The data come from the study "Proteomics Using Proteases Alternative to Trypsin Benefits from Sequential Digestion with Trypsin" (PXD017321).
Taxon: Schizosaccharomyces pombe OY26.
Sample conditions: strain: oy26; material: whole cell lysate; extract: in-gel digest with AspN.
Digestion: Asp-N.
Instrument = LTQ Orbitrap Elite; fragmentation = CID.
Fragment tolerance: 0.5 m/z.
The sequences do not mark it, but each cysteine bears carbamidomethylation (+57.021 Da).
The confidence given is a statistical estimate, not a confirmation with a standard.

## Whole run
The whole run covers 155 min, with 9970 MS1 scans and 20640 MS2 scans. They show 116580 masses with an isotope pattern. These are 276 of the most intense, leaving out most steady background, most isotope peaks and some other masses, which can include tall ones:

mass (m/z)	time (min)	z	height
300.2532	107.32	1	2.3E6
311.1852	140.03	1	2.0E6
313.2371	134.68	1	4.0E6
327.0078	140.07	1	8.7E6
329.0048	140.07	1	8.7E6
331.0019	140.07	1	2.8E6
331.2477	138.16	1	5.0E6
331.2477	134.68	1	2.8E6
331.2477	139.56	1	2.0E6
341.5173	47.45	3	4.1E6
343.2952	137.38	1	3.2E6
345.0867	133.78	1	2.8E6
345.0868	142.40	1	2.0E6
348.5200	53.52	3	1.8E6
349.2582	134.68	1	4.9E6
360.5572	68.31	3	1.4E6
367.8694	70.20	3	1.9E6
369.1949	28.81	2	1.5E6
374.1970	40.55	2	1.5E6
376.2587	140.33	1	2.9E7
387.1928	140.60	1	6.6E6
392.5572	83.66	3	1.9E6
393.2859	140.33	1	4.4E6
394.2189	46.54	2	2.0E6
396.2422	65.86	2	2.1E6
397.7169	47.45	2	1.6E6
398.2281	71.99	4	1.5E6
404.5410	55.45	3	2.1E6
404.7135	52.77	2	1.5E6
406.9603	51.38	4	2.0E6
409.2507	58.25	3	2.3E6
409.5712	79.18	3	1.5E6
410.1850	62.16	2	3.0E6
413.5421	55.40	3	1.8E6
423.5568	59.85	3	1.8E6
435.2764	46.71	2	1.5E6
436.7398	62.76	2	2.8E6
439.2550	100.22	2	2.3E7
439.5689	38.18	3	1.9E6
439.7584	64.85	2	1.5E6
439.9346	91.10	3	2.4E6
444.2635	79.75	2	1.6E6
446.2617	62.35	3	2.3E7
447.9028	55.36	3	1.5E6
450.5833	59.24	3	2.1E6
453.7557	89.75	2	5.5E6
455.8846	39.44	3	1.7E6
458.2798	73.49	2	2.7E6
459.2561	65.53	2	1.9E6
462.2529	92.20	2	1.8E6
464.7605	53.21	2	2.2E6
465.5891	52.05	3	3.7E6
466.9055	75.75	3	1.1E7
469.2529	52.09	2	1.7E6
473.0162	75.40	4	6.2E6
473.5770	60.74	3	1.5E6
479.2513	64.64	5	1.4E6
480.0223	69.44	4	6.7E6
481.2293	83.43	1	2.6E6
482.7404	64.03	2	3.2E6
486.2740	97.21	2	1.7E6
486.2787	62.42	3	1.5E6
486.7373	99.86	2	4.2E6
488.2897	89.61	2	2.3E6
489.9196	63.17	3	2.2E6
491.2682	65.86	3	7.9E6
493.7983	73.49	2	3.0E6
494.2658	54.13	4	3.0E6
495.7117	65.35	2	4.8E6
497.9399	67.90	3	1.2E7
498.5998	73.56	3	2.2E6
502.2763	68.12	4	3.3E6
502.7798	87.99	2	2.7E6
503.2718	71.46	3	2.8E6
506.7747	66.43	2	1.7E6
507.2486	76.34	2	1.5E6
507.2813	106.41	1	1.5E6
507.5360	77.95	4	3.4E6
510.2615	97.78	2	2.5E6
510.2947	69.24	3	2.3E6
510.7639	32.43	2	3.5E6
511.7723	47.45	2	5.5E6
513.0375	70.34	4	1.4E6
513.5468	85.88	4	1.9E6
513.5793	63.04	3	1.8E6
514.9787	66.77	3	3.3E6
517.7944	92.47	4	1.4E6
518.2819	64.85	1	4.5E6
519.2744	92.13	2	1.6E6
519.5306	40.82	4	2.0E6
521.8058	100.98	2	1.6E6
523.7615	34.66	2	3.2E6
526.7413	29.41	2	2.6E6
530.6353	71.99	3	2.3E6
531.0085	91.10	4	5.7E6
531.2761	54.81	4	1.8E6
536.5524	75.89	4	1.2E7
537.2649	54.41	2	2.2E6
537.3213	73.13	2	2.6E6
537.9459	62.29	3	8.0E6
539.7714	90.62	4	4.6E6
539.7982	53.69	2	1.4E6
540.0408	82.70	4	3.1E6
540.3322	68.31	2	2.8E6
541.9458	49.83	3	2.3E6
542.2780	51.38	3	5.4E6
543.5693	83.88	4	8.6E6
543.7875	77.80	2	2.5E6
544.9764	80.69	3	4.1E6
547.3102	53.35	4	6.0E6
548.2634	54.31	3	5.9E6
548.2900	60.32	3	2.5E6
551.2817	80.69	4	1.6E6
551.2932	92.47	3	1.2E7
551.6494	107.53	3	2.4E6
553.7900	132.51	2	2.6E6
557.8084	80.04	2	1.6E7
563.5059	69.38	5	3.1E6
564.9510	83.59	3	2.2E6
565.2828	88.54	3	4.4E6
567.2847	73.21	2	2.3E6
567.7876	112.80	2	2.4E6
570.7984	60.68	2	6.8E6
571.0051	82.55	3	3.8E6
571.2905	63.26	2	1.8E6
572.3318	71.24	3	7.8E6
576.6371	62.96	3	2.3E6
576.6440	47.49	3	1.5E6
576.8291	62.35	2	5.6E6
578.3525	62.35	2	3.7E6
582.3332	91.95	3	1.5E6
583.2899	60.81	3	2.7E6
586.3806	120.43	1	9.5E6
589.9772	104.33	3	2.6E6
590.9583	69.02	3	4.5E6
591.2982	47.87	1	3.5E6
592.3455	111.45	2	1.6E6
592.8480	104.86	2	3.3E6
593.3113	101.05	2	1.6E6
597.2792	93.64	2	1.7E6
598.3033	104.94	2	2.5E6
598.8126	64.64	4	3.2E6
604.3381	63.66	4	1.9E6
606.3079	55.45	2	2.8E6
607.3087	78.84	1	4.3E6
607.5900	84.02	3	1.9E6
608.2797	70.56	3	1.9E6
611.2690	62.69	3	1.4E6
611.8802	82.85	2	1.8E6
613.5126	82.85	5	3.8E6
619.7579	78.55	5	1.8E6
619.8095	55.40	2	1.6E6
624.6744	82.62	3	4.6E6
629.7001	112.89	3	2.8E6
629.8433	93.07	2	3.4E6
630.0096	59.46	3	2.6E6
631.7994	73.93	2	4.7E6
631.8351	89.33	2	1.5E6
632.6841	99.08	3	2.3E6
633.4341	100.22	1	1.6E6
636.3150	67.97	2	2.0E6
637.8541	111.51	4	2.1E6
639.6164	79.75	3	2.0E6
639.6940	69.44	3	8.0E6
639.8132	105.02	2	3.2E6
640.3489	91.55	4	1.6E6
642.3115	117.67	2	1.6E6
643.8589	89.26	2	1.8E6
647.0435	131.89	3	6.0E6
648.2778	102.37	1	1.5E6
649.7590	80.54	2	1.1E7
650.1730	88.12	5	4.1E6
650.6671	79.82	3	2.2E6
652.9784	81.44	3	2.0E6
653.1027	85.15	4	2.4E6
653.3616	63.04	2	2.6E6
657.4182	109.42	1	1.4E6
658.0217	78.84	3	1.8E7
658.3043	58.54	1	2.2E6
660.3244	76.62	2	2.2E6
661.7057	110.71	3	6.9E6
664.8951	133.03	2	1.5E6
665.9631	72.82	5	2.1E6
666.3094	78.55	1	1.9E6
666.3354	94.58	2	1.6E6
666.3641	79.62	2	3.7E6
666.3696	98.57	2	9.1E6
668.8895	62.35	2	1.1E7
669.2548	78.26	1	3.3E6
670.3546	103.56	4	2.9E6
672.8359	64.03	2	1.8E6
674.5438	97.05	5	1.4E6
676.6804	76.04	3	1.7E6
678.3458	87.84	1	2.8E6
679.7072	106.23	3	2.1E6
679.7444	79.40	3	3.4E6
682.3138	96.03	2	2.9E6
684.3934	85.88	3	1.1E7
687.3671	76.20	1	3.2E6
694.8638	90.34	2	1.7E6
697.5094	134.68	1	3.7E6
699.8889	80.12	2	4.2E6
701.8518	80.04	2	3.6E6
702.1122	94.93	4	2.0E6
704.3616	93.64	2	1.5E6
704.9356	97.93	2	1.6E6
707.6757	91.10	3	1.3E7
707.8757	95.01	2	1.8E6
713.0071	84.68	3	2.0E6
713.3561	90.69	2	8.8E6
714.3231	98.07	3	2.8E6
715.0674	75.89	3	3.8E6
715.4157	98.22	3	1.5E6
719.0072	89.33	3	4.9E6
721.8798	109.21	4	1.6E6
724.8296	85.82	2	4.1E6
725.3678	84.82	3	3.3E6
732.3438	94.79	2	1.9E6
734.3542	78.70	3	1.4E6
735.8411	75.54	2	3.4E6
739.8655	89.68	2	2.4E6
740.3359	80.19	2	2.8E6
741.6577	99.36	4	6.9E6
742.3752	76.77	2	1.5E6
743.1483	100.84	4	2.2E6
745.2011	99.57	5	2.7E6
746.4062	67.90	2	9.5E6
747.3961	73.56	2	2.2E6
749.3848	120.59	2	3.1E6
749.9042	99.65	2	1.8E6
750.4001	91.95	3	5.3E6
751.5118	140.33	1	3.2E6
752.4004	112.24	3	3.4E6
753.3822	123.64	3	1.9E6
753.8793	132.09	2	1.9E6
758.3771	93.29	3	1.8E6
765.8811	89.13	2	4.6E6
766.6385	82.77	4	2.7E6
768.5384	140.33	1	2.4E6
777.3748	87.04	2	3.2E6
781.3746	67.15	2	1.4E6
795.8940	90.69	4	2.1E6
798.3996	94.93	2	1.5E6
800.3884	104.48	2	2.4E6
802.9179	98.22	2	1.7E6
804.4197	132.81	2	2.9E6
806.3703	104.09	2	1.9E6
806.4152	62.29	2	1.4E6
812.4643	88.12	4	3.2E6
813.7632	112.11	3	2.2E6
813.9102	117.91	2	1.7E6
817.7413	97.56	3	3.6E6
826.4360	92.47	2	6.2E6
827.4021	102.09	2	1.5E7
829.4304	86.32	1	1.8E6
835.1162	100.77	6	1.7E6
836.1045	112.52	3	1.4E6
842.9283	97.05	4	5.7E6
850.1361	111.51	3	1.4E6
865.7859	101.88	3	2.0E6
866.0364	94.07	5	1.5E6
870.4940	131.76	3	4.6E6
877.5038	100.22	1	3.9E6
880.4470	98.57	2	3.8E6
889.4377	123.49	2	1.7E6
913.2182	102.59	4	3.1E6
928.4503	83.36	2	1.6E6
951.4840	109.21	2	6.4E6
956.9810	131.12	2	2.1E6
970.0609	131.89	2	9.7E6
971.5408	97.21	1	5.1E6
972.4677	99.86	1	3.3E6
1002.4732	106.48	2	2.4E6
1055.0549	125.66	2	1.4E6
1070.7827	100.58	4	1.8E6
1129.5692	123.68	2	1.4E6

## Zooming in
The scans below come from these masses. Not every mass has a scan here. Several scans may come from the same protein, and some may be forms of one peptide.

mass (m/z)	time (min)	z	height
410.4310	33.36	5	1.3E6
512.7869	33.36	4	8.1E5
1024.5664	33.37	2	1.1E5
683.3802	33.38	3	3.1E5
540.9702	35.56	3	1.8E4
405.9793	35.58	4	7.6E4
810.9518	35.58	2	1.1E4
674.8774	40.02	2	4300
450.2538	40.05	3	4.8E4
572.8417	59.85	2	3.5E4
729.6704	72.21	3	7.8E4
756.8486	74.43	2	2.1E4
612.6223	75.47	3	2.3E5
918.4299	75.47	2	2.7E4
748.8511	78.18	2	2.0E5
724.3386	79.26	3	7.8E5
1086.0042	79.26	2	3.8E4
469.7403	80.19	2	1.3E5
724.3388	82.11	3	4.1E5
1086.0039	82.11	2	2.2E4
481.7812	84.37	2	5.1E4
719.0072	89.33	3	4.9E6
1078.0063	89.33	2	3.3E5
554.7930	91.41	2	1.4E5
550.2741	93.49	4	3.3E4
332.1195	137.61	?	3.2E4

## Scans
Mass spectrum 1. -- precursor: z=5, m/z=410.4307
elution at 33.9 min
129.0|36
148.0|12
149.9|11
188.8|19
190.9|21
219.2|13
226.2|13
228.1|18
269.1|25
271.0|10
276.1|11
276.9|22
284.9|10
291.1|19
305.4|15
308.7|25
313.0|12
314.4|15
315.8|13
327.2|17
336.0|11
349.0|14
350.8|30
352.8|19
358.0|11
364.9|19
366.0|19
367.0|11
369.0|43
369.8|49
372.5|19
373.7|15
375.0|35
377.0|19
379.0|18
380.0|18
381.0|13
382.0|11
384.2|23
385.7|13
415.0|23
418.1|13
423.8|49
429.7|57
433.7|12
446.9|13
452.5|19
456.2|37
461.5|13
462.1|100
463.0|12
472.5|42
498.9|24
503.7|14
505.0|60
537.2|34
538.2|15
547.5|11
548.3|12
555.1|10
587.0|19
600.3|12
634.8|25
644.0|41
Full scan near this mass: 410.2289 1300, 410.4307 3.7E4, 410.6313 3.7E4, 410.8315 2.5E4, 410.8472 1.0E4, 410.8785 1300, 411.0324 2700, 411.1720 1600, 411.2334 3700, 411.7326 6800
Match: DRRSGKKIEESPKFVKSG (high)
From: Elongation factor 1-alpha-A (tef101, P0CT53) (or a close relative)
Assignments:
  291.1 y3
  350.8 b6++
  415.0 b7++
  429.7 b11+++
  462.1 b12+++
  537.2 y5
  538.2 y5 isotope
  644.0 b11++

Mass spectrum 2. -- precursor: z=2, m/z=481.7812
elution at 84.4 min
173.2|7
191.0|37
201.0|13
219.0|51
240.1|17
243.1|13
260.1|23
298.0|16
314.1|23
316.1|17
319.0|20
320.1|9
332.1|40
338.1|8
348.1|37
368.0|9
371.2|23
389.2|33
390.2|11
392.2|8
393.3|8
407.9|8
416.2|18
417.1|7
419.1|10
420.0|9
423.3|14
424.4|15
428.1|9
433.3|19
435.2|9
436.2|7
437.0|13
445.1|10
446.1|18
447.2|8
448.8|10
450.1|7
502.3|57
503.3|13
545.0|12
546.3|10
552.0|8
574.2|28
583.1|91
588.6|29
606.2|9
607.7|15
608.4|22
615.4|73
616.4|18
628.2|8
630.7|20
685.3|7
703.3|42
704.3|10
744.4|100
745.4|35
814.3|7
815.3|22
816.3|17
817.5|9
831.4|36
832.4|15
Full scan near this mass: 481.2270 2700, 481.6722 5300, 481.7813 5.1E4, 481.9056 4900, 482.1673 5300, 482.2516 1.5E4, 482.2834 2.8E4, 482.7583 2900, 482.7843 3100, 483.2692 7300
Match: FAELIEKI (high)
From: Elongation factor 1-alpha-A (tef101, P0CT53) (or a close relative)
Assignments:
  191.0 a2
  201.0 b2-H2O
  219.0 b2
  260.1 y2
  348.1 b3
  389.2 y3
  390.2 y3 isotope
  502.3 y4
  503.3 y4 isotope
  546.3 a5
  574.2 b5
  615.4 y5
  616.4 y5 isotope
  685.3 b6-H2O
  703.3 b6
  704.3 b6 isotope
  744.4 y6
  745.4 y6 isotope
  814.3 b7-NH3
  815.3 y7
  831.4 b7
  832.4 b7 isotope

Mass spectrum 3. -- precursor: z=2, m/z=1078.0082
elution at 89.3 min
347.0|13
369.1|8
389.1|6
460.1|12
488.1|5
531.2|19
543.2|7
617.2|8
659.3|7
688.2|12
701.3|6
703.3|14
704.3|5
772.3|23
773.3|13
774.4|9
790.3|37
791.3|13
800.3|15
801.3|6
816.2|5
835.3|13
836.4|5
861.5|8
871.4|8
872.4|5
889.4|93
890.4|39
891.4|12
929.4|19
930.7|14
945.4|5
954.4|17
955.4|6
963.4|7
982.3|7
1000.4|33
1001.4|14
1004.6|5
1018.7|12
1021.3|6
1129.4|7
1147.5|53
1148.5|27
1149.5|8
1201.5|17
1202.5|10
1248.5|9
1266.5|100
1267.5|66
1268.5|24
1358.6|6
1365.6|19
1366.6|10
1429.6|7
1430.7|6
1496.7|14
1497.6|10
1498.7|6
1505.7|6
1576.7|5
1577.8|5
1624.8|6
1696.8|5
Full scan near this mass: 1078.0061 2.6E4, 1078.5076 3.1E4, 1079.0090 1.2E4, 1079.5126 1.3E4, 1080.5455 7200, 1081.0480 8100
Match: DACIAKMVPSKPMCVEAFT (high)
From: Elongation factor 1-alpha-A (tef101, P0CT53) (or a close relative)
Assignments:
  347.0 b3
  460.1 b4
  531.2 b5
  659.3 b6
  772.3 b7-H2O
  790.3 b7
  791.3 b7 isotope
  861.5 a8
  871.4 b8-H2O
  889.4 b8
  890.4 b8 isotope
  954.4 y8
  955.4 y8 isotope
  1018.7 b18++
  1201.5 b11
  1202.5 b11 isotope
  1248.5 y11-H2O
  1266.5 y11
  1267.5 y11 isotope
  1365.6 y12
  1366.6 y12 isotope
  1429.6 b13
  1430.7 b13 isotope
  1496.7 y13
  1497.6 y13 isotope
  1624.8 y14

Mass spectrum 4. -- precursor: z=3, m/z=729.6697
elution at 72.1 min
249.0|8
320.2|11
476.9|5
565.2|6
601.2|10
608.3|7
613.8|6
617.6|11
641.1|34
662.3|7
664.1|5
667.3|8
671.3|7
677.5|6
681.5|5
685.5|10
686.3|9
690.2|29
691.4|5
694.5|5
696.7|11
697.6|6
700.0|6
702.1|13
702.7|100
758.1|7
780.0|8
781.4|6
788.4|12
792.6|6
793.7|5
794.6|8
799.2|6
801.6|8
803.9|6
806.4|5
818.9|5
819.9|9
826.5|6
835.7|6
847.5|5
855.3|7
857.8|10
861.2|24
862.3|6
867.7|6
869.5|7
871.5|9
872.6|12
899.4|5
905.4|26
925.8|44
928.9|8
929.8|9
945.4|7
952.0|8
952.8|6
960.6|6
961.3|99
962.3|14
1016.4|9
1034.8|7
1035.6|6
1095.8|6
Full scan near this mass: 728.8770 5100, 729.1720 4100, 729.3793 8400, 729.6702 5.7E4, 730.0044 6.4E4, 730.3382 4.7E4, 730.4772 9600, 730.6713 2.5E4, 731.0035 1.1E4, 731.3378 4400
Match: DACIAKM[+15.9949]VPSKPM[+15.9949]CVEAFT (fairly high)
From: Elongation factor 1-alpha-A (tef101, P0CT53) (or a close relative)
Assignments:
  249.0 y2-H2O
  320.2 y3-H2O
  617.6 b16+++
  641.1 b17+++
  690.2 b18+++
  788.4 b7-H2O
  806.4 b7
  819.9 y14-H2O++
  861.2 b15++
  905.4 b8
  925.8 b16++
  961.3 b17++

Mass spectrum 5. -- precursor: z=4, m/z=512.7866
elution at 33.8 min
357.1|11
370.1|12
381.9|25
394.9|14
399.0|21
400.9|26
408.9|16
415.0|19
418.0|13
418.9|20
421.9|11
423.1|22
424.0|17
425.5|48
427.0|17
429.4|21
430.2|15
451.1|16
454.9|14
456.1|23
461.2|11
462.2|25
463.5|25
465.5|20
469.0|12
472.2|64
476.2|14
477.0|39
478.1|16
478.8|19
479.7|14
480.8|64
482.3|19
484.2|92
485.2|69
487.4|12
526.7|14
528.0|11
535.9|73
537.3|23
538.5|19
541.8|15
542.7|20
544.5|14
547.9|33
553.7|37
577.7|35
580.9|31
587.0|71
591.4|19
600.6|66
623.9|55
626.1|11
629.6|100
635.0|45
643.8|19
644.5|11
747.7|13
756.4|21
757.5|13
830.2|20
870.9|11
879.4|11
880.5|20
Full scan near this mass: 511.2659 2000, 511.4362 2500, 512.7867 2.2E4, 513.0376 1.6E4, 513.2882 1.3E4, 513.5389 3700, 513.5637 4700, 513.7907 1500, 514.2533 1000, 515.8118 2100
The same neutral mass as scan 1, at another charge and at about the same time. The peaks in common include scan 1's b7++, b11++ and y5.
Match: DRRSGKKIEESPKFVKSG (high)
From: Elongation factor 1-alpha-A (tef101, P0CT53) (or a close relative)
Assignments:
  415.0 b7++
  425.5 y8++
  535.9 b9++
  537.3 y5
  600.6 b10++
  629.6 b16+++
  643.8 b11++
  756.4 b13++
  830.2 b14++

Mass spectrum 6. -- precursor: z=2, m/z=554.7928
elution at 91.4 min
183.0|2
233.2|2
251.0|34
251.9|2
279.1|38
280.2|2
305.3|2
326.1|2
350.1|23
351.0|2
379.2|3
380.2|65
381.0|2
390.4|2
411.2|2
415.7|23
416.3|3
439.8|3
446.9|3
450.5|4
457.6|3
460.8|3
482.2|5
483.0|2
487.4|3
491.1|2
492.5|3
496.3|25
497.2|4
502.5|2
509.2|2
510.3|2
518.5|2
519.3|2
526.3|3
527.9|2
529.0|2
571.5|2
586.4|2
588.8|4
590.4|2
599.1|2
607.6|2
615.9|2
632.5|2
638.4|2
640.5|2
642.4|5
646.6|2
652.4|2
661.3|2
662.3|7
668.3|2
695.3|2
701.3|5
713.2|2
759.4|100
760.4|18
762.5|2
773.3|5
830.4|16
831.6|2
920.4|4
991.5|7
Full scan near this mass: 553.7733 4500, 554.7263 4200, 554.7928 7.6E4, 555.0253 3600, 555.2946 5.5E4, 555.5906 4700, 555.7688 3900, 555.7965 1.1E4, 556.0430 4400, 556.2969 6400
Match: DYAPLGRFAV (high)
From: Elongation factor 1-alpha-A (tef101, P0CT53) (or a close relative)
Assignments:
  251.0 a2
  279.1 b2
  350.1 b3
  351.0 b3 isotope
  380.2 y7++
  415.7 y8++
  496.3 b9++
  662.3 y6
  759.4 y7
  760.4 y7 isotope
  773.3 b7
  830.4 y8
  920.4 b8
  991.5 b9

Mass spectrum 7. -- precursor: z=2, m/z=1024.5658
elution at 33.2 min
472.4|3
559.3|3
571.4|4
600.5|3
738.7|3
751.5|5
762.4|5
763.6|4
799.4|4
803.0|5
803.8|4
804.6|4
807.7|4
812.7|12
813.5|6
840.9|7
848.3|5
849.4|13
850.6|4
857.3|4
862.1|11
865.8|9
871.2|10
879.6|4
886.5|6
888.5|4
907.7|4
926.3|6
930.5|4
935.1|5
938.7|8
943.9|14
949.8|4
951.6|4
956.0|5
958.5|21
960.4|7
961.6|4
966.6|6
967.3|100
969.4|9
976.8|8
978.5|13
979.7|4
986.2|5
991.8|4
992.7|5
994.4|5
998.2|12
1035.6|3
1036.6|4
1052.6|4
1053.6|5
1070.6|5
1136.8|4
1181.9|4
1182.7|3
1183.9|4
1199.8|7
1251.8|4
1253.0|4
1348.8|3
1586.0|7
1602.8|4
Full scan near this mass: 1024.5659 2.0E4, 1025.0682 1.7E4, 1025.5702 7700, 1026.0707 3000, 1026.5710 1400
Match: DRRSGKKIEESPKFVKSG (high)
From: Elongation factor 1-alpha-A (tef101, P0CT53) (or a close relative)
Assignments:
  762.4 y7
  849.4 y8
  850.6 y8 isotope
  943.9 b16++
  958.5 y17-H2O++ or y17-NH3++
  960.4 y9-H2O
  967.3 y17++
  978.5 y9
  1052.6 b9-H2O
  1053.6 b9-NH3
  1070.6 b9
  1348.8 y12
  1602.8 y15-H2O

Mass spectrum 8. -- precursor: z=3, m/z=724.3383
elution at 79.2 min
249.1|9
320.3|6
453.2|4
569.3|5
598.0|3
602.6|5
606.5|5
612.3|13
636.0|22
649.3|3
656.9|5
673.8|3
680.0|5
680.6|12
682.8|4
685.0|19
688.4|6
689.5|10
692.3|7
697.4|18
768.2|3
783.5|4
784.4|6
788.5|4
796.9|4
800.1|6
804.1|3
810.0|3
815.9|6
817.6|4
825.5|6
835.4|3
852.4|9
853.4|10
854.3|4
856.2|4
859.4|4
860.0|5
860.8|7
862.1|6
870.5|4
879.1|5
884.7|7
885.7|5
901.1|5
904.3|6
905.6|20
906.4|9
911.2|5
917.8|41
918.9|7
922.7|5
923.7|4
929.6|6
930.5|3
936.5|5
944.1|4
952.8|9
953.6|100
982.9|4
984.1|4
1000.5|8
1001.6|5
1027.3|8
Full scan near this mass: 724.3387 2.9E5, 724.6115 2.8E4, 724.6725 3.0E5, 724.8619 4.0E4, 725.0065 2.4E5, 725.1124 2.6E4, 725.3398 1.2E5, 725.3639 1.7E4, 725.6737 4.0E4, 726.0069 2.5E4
Compared with scan 4, the neutral mass is about 15.99 Da lighter. Recurring here: scan 4's b8. Shifted by that mass, divided by the ion's charge: that scan's b15++ to 853.4, b16++ to 917.8, b16+++ to 612.3, b17+++ to 636.0, b18+++ to 685.0.
Match: DACIAKM[+15.9949]VPSKPMCVEAFT (fairly high)
From: Elongation factor 1-alpha-A (tef101, P0CT53) (or a close relative)
Assignments:
  249.1 y2-H2O
  612.3 b16+++
  636.0 b17+++
  685.0 b18+++
  853.4 b15++
  905.6 b8
  906.4 b8 isotope
  917.8 b16++
  952.8 b17++

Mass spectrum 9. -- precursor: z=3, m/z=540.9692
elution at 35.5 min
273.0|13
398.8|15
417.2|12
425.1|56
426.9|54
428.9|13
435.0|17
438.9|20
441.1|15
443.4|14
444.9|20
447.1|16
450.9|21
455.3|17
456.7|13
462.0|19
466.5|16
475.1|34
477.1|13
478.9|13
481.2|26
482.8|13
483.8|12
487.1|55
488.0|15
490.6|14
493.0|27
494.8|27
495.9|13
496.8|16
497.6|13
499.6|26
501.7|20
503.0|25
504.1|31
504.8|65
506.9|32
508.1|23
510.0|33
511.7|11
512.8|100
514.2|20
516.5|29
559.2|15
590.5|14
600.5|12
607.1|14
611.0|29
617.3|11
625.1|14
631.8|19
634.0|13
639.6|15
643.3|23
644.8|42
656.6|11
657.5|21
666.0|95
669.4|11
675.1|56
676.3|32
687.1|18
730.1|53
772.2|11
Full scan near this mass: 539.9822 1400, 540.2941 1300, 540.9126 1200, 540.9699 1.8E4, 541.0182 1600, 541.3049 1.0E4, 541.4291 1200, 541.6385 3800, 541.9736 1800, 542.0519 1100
Match: SGKKIEESPKFVKSG (high)
From: Elongation factor 1-alpha-A (tef101, P0CT53) (or a close relative)
Assignments:
  425.1 y8++
  478.9 b9++
  514.2 b5
  611.0 y11++
  643.3 b6
  666.0 b12++
  675.1 y12++
  730.1 b13++

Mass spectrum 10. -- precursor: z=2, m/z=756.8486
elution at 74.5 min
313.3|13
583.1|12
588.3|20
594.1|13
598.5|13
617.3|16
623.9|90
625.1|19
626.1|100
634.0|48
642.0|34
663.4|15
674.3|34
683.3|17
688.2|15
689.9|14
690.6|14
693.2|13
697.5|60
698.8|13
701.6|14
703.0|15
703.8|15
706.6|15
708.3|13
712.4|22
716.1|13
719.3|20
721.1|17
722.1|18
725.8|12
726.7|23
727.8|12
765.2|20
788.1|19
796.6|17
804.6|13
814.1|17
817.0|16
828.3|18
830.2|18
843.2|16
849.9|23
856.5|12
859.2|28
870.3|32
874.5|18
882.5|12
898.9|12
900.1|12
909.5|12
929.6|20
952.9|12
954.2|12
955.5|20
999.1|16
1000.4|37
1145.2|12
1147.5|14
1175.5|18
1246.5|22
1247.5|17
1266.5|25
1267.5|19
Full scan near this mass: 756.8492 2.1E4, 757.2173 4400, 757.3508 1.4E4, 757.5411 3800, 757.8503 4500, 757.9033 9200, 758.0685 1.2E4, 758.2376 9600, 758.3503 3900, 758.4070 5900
Match: M[+15.9949]VPSKPMCVEAFT (high)
From: Elongation factor 1-alpha-A (tef101, P0CT53) (or a close relative)
Assignments:
  623.9 b11++
  634.0 y11++
  674.3 y12-H2O++
  697.5 b12++
  708.3 y6-H2O
  1175.5 b10
  1246.5 b11
  1247.5 b11 isotope
  1266.5 y11
  1267.5 y11 isotope

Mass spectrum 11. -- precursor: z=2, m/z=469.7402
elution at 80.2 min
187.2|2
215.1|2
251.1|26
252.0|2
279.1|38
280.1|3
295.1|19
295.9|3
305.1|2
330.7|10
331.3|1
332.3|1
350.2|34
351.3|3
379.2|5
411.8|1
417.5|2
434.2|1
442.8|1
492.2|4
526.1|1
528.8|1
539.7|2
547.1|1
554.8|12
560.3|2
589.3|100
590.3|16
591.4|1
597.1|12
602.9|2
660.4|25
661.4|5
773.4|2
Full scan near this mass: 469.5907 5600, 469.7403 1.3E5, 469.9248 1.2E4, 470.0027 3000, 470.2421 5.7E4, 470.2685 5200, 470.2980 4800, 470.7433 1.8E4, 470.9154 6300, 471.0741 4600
Relative to scan 6, this peptide measures about 170.11 Da lighter. Shared peaks include that scan's b2, b3 and b7. Shifted by that mass, divided by the ion's charge: scan 6's y6 to 492.2 (y4 here), y7 to 589.3 (y5 here), y7++ to 295.1 (y5++ here), y8 to 660.4 (y6 here), y8++ to 330.7 (y6++ here).
Match: DYAPLGRF (high)
From: Elongation factor 1-alpha-A (tef101, P0CT53) (or a close relative)
Assignments:
  251.1 a2
  279.1 b2
  295.1 y5++
  305.1 y2-NH3
  330.7 y6++
  350.2 b3
  351.3 b3 isotope
  379.2 y3
  492.2 y4
  560.3 b5
  589.3 y5
  590.3 y5 isotope
  660.4 y6
  661.4 y6 isotope
  773.4 b7

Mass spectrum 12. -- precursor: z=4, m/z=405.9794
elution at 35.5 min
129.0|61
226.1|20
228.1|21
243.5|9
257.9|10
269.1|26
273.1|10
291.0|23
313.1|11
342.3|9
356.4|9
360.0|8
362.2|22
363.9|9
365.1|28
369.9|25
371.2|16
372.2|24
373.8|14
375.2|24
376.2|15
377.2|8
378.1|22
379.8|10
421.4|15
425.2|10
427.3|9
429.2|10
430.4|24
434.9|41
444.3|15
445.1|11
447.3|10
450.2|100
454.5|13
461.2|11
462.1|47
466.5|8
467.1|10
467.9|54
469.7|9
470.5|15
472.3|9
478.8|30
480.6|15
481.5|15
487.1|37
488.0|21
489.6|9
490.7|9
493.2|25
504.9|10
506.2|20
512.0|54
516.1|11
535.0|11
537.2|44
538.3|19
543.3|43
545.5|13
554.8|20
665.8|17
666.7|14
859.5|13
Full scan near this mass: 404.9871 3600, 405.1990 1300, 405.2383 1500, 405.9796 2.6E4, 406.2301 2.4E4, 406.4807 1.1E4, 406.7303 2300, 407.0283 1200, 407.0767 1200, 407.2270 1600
Compared with scan 1, the neutral mass is about 427.23 Da lighter. Shared peaks include that scan's y3 and y5. Shifted by that mass, divided by the ion's charge: scan 1's b11++ to 430.4 (b8++ here).
Match: SGKKIEESPKFVKSG (high)
From: Elongation factor 1-alpha-A (tef101, P0CT53) (or a close relative)
Assignments:
  257.9 b5++
  291.0 y3
  372.2 y4-H2O
  425.2 y8++
  430.4 b8++
  478.8 b9++
  487.1 b13+++
  512.0 y14+++
  537.2 y5
  538.3 y5 isotope
  543.3 b10++
  665.8 b12++ or y12-H2O++
  859.5 b8

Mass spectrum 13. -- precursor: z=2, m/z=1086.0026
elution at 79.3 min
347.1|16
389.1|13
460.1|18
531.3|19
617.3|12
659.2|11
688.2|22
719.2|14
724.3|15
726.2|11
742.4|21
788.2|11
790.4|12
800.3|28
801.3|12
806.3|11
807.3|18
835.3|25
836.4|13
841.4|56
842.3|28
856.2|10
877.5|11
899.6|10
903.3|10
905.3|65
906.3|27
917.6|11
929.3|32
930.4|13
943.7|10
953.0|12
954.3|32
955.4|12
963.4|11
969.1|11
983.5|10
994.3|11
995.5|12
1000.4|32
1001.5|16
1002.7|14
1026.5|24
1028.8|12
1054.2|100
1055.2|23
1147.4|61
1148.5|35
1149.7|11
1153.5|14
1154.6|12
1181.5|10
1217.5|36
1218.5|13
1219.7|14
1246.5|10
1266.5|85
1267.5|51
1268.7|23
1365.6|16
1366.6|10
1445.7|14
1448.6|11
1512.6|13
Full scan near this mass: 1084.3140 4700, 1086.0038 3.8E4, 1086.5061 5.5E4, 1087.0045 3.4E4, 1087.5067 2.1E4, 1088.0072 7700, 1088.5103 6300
Against scan 4, this peptide measures about 16.00 Da lighter. Shared peaks include scan 4's b7 and b8. Moved by the same mass, divided by the ion's charge: scan 4's b17++ to 953.0.
Match: DACIAKM[+15.9949]VPSKPMCVEAFT (high)
From: Elongation factor 1-alpha-A (tef101, P0CT53) (or a close relative)
Assignments:
  347.1 b3
  460.1 b4
  659.2 b6
  726.2 y6
  788.2 b7-H2O
  806.3 b7
  905.3 b8
  906.3 b8 isotope
  953.0 b17++
  954.3 y8
  955.4 y8 isotope
  1026.5 b18++
  1217.5 b11
  1218.5 b11 isotope
  1266.5 y11
  1267.5 y11 isotope
  1365.6 y12
  1366.6 y12 isotope
  1445.7 b13
  1512.6 y13

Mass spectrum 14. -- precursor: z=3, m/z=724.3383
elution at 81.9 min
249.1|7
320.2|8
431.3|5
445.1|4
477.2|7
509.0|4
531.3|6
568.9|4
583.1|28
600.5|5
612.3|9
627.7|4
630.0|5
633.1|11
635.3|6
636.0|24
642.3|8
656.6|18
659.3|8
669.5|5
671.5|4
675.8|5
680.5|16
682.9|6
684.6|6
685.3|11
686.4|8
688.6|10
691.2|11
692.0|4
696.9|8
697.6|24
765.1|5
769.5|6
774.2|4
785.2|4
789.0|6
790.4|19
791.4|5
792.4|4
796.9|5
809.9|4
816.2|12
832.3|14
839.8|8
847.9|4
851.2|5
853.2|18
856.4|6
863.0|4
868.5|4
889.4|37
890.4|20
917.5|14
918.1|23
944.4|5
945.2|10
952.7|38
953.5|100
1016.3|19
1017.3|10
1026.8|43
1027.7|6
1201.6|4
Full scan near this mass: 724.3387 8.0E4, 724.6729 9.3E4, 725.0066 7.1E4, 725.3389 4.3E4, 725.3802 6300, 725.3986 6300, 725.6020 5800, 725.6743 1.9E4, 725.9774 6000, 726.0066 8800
The same precursor as scan 8, but 3 min later. A modification may sit on another residue here, which would move the fragments between the two sites. Recurring here: that scan's b15++, b16++, b16+++, b17++ and b17+++.
Match: DACIAKMVPSKPM[+15.9949]CVEAFT (high)
From: Elongation factor 1-alpha-A (tef101, P0CT53) (or a close relative)
Assignments:
  249.1 y2-H2O
  320.2 y3-H2O
  531.3 b5
  612.3 b16+++
  636.0 b17+++
  659.3 b6
  691.2 y12++
  790.4 b7
  791.4 b7 isotope
  853.2 b15++
  889.4 b8
  890.4 b8 isotope
  917.5 b16++
  952.7 b17++
  1026.8 b18++
  1201.6 b11

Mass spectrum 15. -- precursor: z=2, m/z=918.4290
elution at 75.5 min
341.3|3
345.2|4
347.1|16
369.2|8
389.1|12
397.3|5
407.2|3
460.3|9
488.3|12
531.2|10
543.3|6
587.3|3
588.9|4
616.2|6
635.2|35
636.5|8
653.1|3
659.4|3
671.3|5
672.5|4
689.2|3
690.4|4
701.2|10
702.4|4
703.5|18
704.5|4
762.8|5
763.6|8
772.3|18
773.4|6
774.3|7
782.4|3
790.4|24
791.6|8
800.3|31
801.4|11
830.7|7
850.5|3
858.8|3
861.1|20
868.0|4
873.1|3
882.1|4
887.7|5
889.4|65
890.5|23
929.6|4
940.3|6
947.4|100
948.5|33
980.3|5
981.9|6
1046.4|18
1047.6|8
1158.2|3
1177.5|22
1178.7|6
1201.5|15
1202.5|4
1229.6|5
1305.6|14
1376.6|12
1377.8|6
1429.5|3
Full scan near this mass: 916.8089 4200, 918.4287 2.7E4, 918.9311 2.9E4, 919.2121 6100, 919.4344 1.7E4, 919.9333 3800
Relative to scan 3, the neutral mass is about 319.16 Da lighter. Recurring here: that scan's b3, b4, b5, b6, b7, b8, b11 and b13. Moved by the same mass: that scan's y8 to 635.2 (y5 here), y11 to 947.4 (y8 here), y12 to 1046.4 (y9 here), y13 to 1177.5 (y10 here), y14 to 1305.6 (y11 here).
Match: DACIAKMVPSKPMCVE (high)
From: Elongation factor 1-alpha-A (tef101, P0CT53) (or a close relative)
Assignments:
  347.1 b3
  389.1 y3-H2O
  407.2 y3
  460.3 b4
  531.2 b5
  635.2 y5
  659.4 b6
  772.3 b7-H2O
  790.4 b7
  850.5 y7
  861.1 y15++
  889.4 b8
  890.5 b8 isotope
  947.4 y8
  948.5 y8 isotope
  1046.4 y9
  1047.6 y9 isotope
  1177.5 y10
  1178.7 y10 isotope
  1201.5 b11
  1202.5 b11 isotope
  1305.6 y11
  1376.6 y12
  1429.5 b13

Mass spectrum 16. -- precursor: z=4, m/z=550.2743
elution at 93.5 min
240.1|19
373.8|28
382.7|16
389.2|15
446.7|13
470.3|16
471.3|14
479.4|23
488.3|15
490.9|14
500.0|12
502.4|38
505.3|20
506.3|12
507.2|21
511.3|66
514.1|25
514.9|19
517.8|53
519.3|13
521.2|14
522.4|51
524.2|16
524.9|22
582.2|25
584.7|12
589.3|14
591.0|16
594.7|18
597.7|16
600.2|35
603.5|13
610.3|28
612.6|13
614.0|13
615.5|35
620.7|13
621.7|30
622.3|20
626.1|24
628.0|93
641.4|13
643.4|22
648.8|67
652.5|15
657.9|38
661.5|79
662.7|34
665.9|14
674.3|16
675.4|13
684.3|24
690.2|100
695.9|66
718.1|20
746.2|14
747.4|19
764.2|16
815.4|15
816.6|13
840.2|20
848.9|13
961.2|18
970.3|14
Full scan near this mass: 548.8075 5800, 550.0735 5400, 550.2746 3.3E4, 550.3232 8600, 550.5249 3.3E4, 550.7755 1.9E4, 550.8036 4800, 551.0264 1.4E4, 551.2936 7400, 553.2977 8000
Match: [+42.0106]-DCHTAHIACKFAELIEKI (low)
From: Elongation factor 1-alpha-A (tef101, P0CT53) (or a close relative), if the peptide is right
Assignments:
  382.7 b6++
  389.2 y3
  502.4 y4
  615.5 y5
  626.1 y10++
  628.0 y16+++
  661.5 y11++
  718.1 y12++
  746.2 b6-H2O
  764.2 b6
  815.4 y7
  848.9 b14++
  970.3 b16++

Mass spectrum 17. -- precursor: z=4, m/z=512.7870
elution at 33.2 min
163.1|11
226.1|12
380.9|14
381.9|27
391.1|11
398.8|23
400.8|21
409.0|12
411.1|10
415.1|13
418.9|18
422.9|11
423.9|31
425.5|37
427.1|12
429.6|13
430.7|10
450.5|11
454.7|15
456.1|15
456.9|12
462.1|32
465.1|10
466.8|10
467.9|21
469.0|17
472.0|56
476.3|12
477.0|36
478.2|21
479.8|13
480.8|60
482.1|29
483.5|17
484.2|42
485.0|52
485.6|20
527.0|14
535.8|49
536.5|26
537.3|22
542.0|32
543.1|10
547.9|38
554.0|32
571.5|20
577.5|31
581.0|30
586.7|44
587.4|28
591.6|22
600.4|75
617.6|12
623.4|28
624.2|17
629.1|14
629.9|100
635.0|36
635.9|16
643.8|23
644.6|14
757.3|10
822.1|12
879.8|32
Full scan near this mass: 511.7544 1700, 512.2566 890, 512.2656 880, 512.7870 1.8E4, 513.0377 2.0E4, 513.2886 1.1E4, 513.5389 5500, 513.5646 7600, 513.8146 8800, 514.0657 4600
Same precursor as scan 5. The peaks in common include that scan's b9++, b10++, b11++ and y8++.
Match: DRRSGKKIEESPKFVKSG (high)
From: Elongation factor 1-alpha-A (tef101, P0CT53) (or a close relative)
Assignments:
  163.1 y2
  381.9 y7++
  425.5 y8++
  450.5 y12+++
  462.1 b12+++
  535.8 b9++
  554.0 b14+++ or y10++
  586.7 b15+++
  600.4 b10++
  643.8 b11++
  879.8 b15++

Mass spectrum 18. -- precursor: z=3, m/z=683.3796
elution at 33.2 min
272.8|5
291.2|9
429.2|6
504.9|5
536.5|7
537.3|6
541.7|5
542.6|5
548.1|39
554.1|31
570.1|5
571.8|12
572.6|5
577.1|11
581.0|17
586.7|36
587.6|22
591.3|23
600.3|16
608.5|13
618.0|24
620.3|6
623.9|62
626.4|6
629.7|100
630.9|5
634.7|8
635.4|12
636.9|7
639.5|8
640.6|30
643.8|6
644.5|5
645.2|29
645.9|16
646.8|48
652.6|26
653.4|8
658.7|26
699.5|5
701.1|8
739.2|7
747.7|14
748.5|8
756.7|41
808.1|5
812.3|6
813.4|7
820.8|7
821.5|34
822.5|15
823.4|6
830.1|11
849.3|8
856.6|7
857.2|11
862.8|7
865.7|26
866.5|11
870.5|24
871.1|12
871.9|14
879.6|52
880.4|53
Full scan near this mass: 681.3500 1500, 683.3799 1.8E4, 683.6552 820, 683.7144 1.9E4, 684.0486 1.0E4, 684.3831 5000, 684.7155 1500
Same neutral mass as scan 5, at another charge. Shared peaks include that scan's b10++, b11++, b13++, b14++ and b16+++.
Match: DRRSGKKIEESPKFVKSG (fairly high)
From: Elongation factor 1-alpha-A (tef101, P0CT53) (or a close relative)
Assignments:
  291.2 y3
  554.1 y10++ or b14+++
  586.7 b15+++
  591.3 b10-H2O++
  600.3 b10++
  629.7 b16+++
  643.8 b11++
  645.2 y17+++
  658.7 b17+++
  739.2 y13++
  756.7 b13++
  830.1 b14++
  870.5 b15-H2O++
  879.6 b15++

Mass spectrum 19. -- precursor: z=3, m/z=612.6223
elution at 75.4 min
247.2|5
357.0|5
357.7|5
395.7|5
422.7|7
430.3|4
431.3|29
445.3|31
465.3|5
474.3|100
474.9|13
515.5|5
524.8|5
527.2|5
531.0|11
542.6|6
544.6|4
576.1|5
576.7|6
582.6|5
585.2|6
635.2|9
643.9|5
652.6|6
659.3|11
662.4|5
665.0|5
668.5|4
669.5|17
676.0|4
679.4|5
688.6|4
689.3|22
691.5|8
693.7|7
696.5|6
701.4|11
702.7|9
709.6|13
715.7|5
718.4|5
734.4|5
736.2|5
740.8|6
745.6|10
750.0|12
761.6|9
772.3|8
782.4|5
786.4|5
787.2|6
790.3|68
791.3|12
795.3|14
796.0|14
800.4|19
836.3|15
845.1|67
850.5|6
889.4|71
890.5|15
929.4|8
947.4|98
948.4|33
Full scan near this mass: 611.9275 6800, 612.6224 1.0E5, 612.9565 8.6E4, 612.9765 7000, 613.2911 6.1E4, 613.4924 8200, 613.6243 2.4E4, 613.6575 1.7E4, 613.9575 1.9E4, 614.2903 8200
Same neutral mass as scan 15, in a different charge state and at about the same time. Recurring here: that scan's b6, b7, b8, y5, y7 and y8.
Match: DACIAKMVPSKPMCVE (high)
From: Elongation factor 1-alpha-A (tef101, P0CT53) (or a close relative)
Assignments:
  247.2 y2
  445.3 b8++
  474.3 y8++
  635.2 y5
  659.3 b6
  689.3 y12++
  745.6 y13++
  772.3 b7-H2O
  790.3 b7
  791.3 b7 isotope
  795.3 b14++
  845.1 b15++
  850.5 y7
  889.4 b8
  890.5 b8 isotope
  929.4 y8-H2O
  947.4 y8
  948.4 y8 isotope

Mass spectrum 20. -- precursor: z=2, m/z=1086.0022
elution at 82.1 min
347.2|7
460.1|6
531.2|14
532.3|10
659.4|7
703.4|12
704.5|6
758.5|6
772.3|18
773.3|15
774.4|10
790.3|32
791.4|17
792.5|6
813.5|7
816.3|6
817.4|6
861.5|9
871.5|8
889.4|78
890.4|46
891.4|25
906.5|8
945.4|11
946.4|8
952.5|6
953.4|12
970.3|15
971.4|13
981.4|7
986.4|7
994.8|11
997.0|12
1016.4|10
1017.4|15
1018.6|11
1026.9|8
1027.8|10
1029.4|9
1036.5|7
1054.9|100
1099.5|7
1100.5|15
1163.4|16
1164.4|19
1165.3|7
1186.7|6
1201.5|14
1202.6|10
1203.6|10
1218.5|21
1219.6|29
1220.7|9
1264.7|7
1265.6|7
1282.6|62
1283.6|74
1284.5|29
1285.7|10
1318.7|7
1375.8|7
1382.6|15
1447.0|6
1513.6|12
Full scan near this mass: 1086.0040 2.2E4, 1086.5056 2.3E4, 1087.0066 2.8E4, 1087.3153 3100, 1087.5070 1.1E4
Same precursor as scan 13, but 3 min later. A modification may sit on another residue here, which would move the fragments between the two sites. Shared peaks include that scan's b3, b4 and b6.
Match: DACIAKMVPSKPM[+15.9949]CVEAFT (high)
From: Elongation factor 1-alpha-A (tef101, P0CT53) (or a close relative)
Assignments:
  347.2 b3
  460.1 b4
  531.2 b5
  659.4 b6
  772.3 b7-H2O
  790.3 b7
  791.4 b7 isotope
  871.5 b8-H2O
  889.4 b8
  890.4 b8 isotope
  952.5 y8-H2O
  970.3 y8
  986.4 b9
  1201.5 b11
  1202.6 b11 isotope
  1282.6 y11

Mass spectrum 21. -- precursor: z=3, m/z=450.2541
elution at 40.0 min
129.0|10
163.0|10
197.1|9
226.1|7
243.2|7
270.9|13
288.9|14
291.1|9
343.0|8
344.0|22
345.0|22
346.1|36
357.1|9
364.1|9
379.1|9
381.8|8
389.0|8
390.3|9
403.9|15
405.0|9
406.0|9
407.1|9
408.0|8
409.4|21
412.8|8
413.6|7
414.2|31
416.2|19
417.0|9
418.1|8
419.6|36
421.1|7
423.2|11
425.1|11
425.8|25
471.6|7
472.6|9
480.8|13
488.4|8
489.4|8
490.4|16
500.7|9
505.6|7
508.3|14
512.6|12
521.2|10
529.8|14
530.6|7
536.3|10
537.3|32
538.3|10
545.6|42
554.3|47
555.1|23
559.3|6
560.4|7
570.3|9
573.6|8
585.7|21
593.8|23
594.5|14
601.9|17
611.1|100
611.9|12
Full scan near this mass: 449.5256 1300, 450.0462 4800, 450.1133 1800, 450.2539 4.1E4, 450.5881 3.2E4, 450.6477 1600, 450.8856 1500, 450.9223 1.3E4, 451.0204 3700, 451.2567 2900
Compared with scan 9, the neutral mass is about 272.15 Da lighter. The peaks in common include that scan's y11++. Shifted by that mass, divided by the ion's charge: scan 9's b12++ to 529.8 (b9++ here), b13++ to 593.8 (b10++ here).
Match: KIEESPKFVKSG (high)
From: Elongation factor 1-alpha-A (tef101, P0CT53) (or a close relative)
Assignments:
  163.0 y2
  291.1 y3
  381.8 y7++
  390.3 y4
  529.8 b9++
  537.3 y5
  538.3 y5 isotope
  554.3 y10++
  559.3 a5
  570.3 b5-NH3
  593.8 b10++
  611.1 y11++

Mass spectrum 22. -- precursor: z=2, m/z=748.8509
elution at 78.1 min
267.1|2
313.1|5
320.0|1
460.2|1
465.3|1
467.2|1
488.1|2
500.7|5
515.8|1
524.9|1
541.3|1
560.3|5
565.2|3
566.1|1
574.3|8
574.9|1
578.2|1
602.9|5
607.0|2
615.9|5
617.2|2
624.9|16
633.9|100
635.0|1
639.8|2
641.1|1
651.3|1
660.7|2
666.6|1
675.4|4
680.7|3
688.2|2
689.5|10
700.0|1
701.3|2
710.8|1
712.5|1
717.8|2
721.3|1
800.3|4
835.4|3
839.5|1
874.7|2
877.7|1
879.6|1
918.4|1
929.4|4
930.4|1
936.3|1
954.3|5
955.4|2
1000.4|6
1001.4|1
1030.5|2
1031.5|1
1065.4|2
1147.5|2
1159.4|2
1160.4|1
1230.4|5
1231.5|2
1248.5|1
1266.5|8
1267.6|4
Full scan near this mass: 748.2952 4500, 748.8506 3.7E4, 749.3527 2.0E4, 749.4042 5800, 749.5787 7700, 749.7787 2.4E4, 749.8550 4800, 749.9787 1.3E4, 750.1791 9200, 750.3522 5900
Against scan 10, this peptide measures about 16.00 Da lighter. Recurring here: scan 10's y11 and y11++. Moved by the same mass, divided by the ion's charge: scan 10's b10 to 1159.4, b11 to 1230.4, b12++ to 689.5.
Match: MVPSKPMCVEAFT (high)
From: Elongation factor 1-alpha-A (tef101, P0CT53) (or a close relative)
Assignments:
  624.9 y11-H2O++
  633.9 y11++
  689.5 b12++
  954.3 y8
  955.4 y8 isotope
  1030.5 b9
  1031.5 b9 isotope
  1159.4 b10
  1160.4 b10 isotope
  1230.4 b11
  1231.5 b11 isotope
  1266.5 y11
  1267.6 y11 isotope

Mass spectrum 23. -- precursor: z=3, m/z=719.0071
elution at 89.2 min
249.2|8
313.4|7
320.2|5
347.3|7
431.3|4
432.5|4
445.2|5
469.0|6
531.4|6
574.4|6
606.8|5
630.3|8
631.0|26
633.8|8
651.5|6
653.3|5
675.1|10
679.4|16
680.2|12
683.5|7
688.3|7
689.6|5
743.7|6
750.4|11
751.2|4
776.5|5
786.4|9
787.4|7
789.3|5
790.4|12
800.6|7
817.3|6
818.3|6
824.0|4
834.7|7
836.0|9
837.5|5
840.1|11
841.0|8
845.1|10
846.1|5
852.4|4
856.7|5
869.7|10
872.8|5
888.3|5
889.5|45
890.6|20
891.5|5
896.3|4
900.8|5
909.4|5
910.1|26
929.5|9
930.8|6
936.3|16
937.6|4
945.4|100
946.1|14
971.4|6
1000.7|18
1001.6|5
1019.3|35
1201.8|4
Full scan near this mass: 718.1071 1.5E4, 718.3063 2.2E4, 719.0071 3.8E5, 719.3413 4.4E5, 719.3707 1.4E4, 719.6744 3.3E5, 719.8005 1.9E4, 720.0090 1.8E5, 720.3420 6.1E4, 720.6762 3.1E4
Same neutral mass as scan 3, in a different charge state and at about the same time. The peaks in common include scan 3's b3, b5, b7 and b8.
Match: DACIAKMVPSKPMCVEAFT (fairly high)
From: Elongation factor 1-alpha-A (tef101, P0CT53) (or a close relative)
Assignments:
  249.2 y2-H2O
  320.2 y3-H2O
  347.3 b3
  531.4 b5
  630.3 b17+++
  633.8 y11++
  679.4 b18+++
  683.5 y12++
  786.4 b14-H2O++
  790.4 b7
  836.0 b15-H2O++
  845.1 b15++
  889.5 b8
  890.6 b8 isotope
  909.4 b16++
  945.4 b17++

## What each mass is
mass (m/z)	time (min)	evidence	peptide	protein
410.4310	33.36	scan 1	DRRSGKKIEESPKFVKSG	tef101 (or a close relative)
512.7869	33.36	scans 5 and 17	DRRSGKKIEESPKFVKSG	tef101 (or a close relative)
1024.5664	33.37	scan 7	DRRSGKKIEESPKFVKSG	tef101 (or a close relative)
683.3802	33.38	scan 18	DRRSGKKIEESPKFVKSG	tef101 (or a close relative)
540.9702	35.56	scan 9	SGKKIEESPKFVKSG	tef101 (or a close relative)
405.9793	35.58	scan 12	SGKKIEESPKFVKSG	tef101 (or a close relative)
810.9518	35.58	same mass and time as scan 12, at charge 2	SGKKIEESPKFVKSG	tef101 (or a close relative)
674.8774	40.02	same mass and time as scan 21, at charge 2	KIEESPKFVKSG	tef101 (or a close relative)
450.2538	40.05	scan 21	KIEESPKFVKSG	tef101 (or a close relative)
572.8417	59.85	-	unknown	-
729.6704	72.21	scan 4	DACIAKM[+15.9949]VPSKPM[+15.9949]CVEAFT	tef101 (or a close relative)
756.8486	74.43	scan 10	M[+15.9949]VPSKPMCVEAFT	tef101 (or a close relative)
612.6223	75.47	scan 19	DACIAKMVPSKPMCVE	tef101 (or a close relative)
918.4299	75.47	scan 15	DACIAKMVPSKPMCVE	tef101 (or a close relative)
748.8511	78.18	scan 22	MVPSKPMCVEAFT	tef101 (or a close relative)
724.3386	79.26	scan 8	DACIAKM[+15.9949]VPSKPMCVEAFT	tef101 (or a close relative)
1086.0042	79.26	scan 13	DACIAKM[+15.9949]VPSKPMCVEAFT	tef101 (or a close relative)
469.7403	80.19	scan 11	DYAPLGRF	tef101 (or a close relative)
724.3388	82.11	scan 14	DACIAKMVPSKPM[+15.9949]CVEAFT	tef101 (or a close relative)
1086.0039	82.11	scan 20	DACIAKMVPSKPM[+15.9949]CVEAFT	tef101 (or a close relative)
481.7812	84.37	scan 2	FAELIEKI	tef101 (or a close relative)
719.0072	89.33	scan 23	DACIAKMVPSKPMCVEAFT	tef101 (or a close relative)
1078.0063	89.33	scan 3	DACIAKMVPSKPMCVEAFT	tef101 (or a close relative)
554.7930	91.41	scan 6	DYAPLGRFAV	tef101 (or a close relative)
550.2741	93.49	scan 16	[+42.0106]-DCHTAHIACKFAELIEKI (only a guess)	tef101 (or a close relative), if the peptide is right
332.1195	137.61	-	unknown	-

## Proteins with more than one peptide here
- Scans 1, 2, 3, 4, 5, 6, 7, 8, 9, 10, 11, 12, 13, 14, 15, 17, 18, 19, 20, 21, 22 and 23: 9 peptides of Elongation factor 1-alpha-A (tef101, P0CT53). These scans cover residues 370-424 of its 460 residues. Each could also come from a close relative. Scan 16 may belong here too.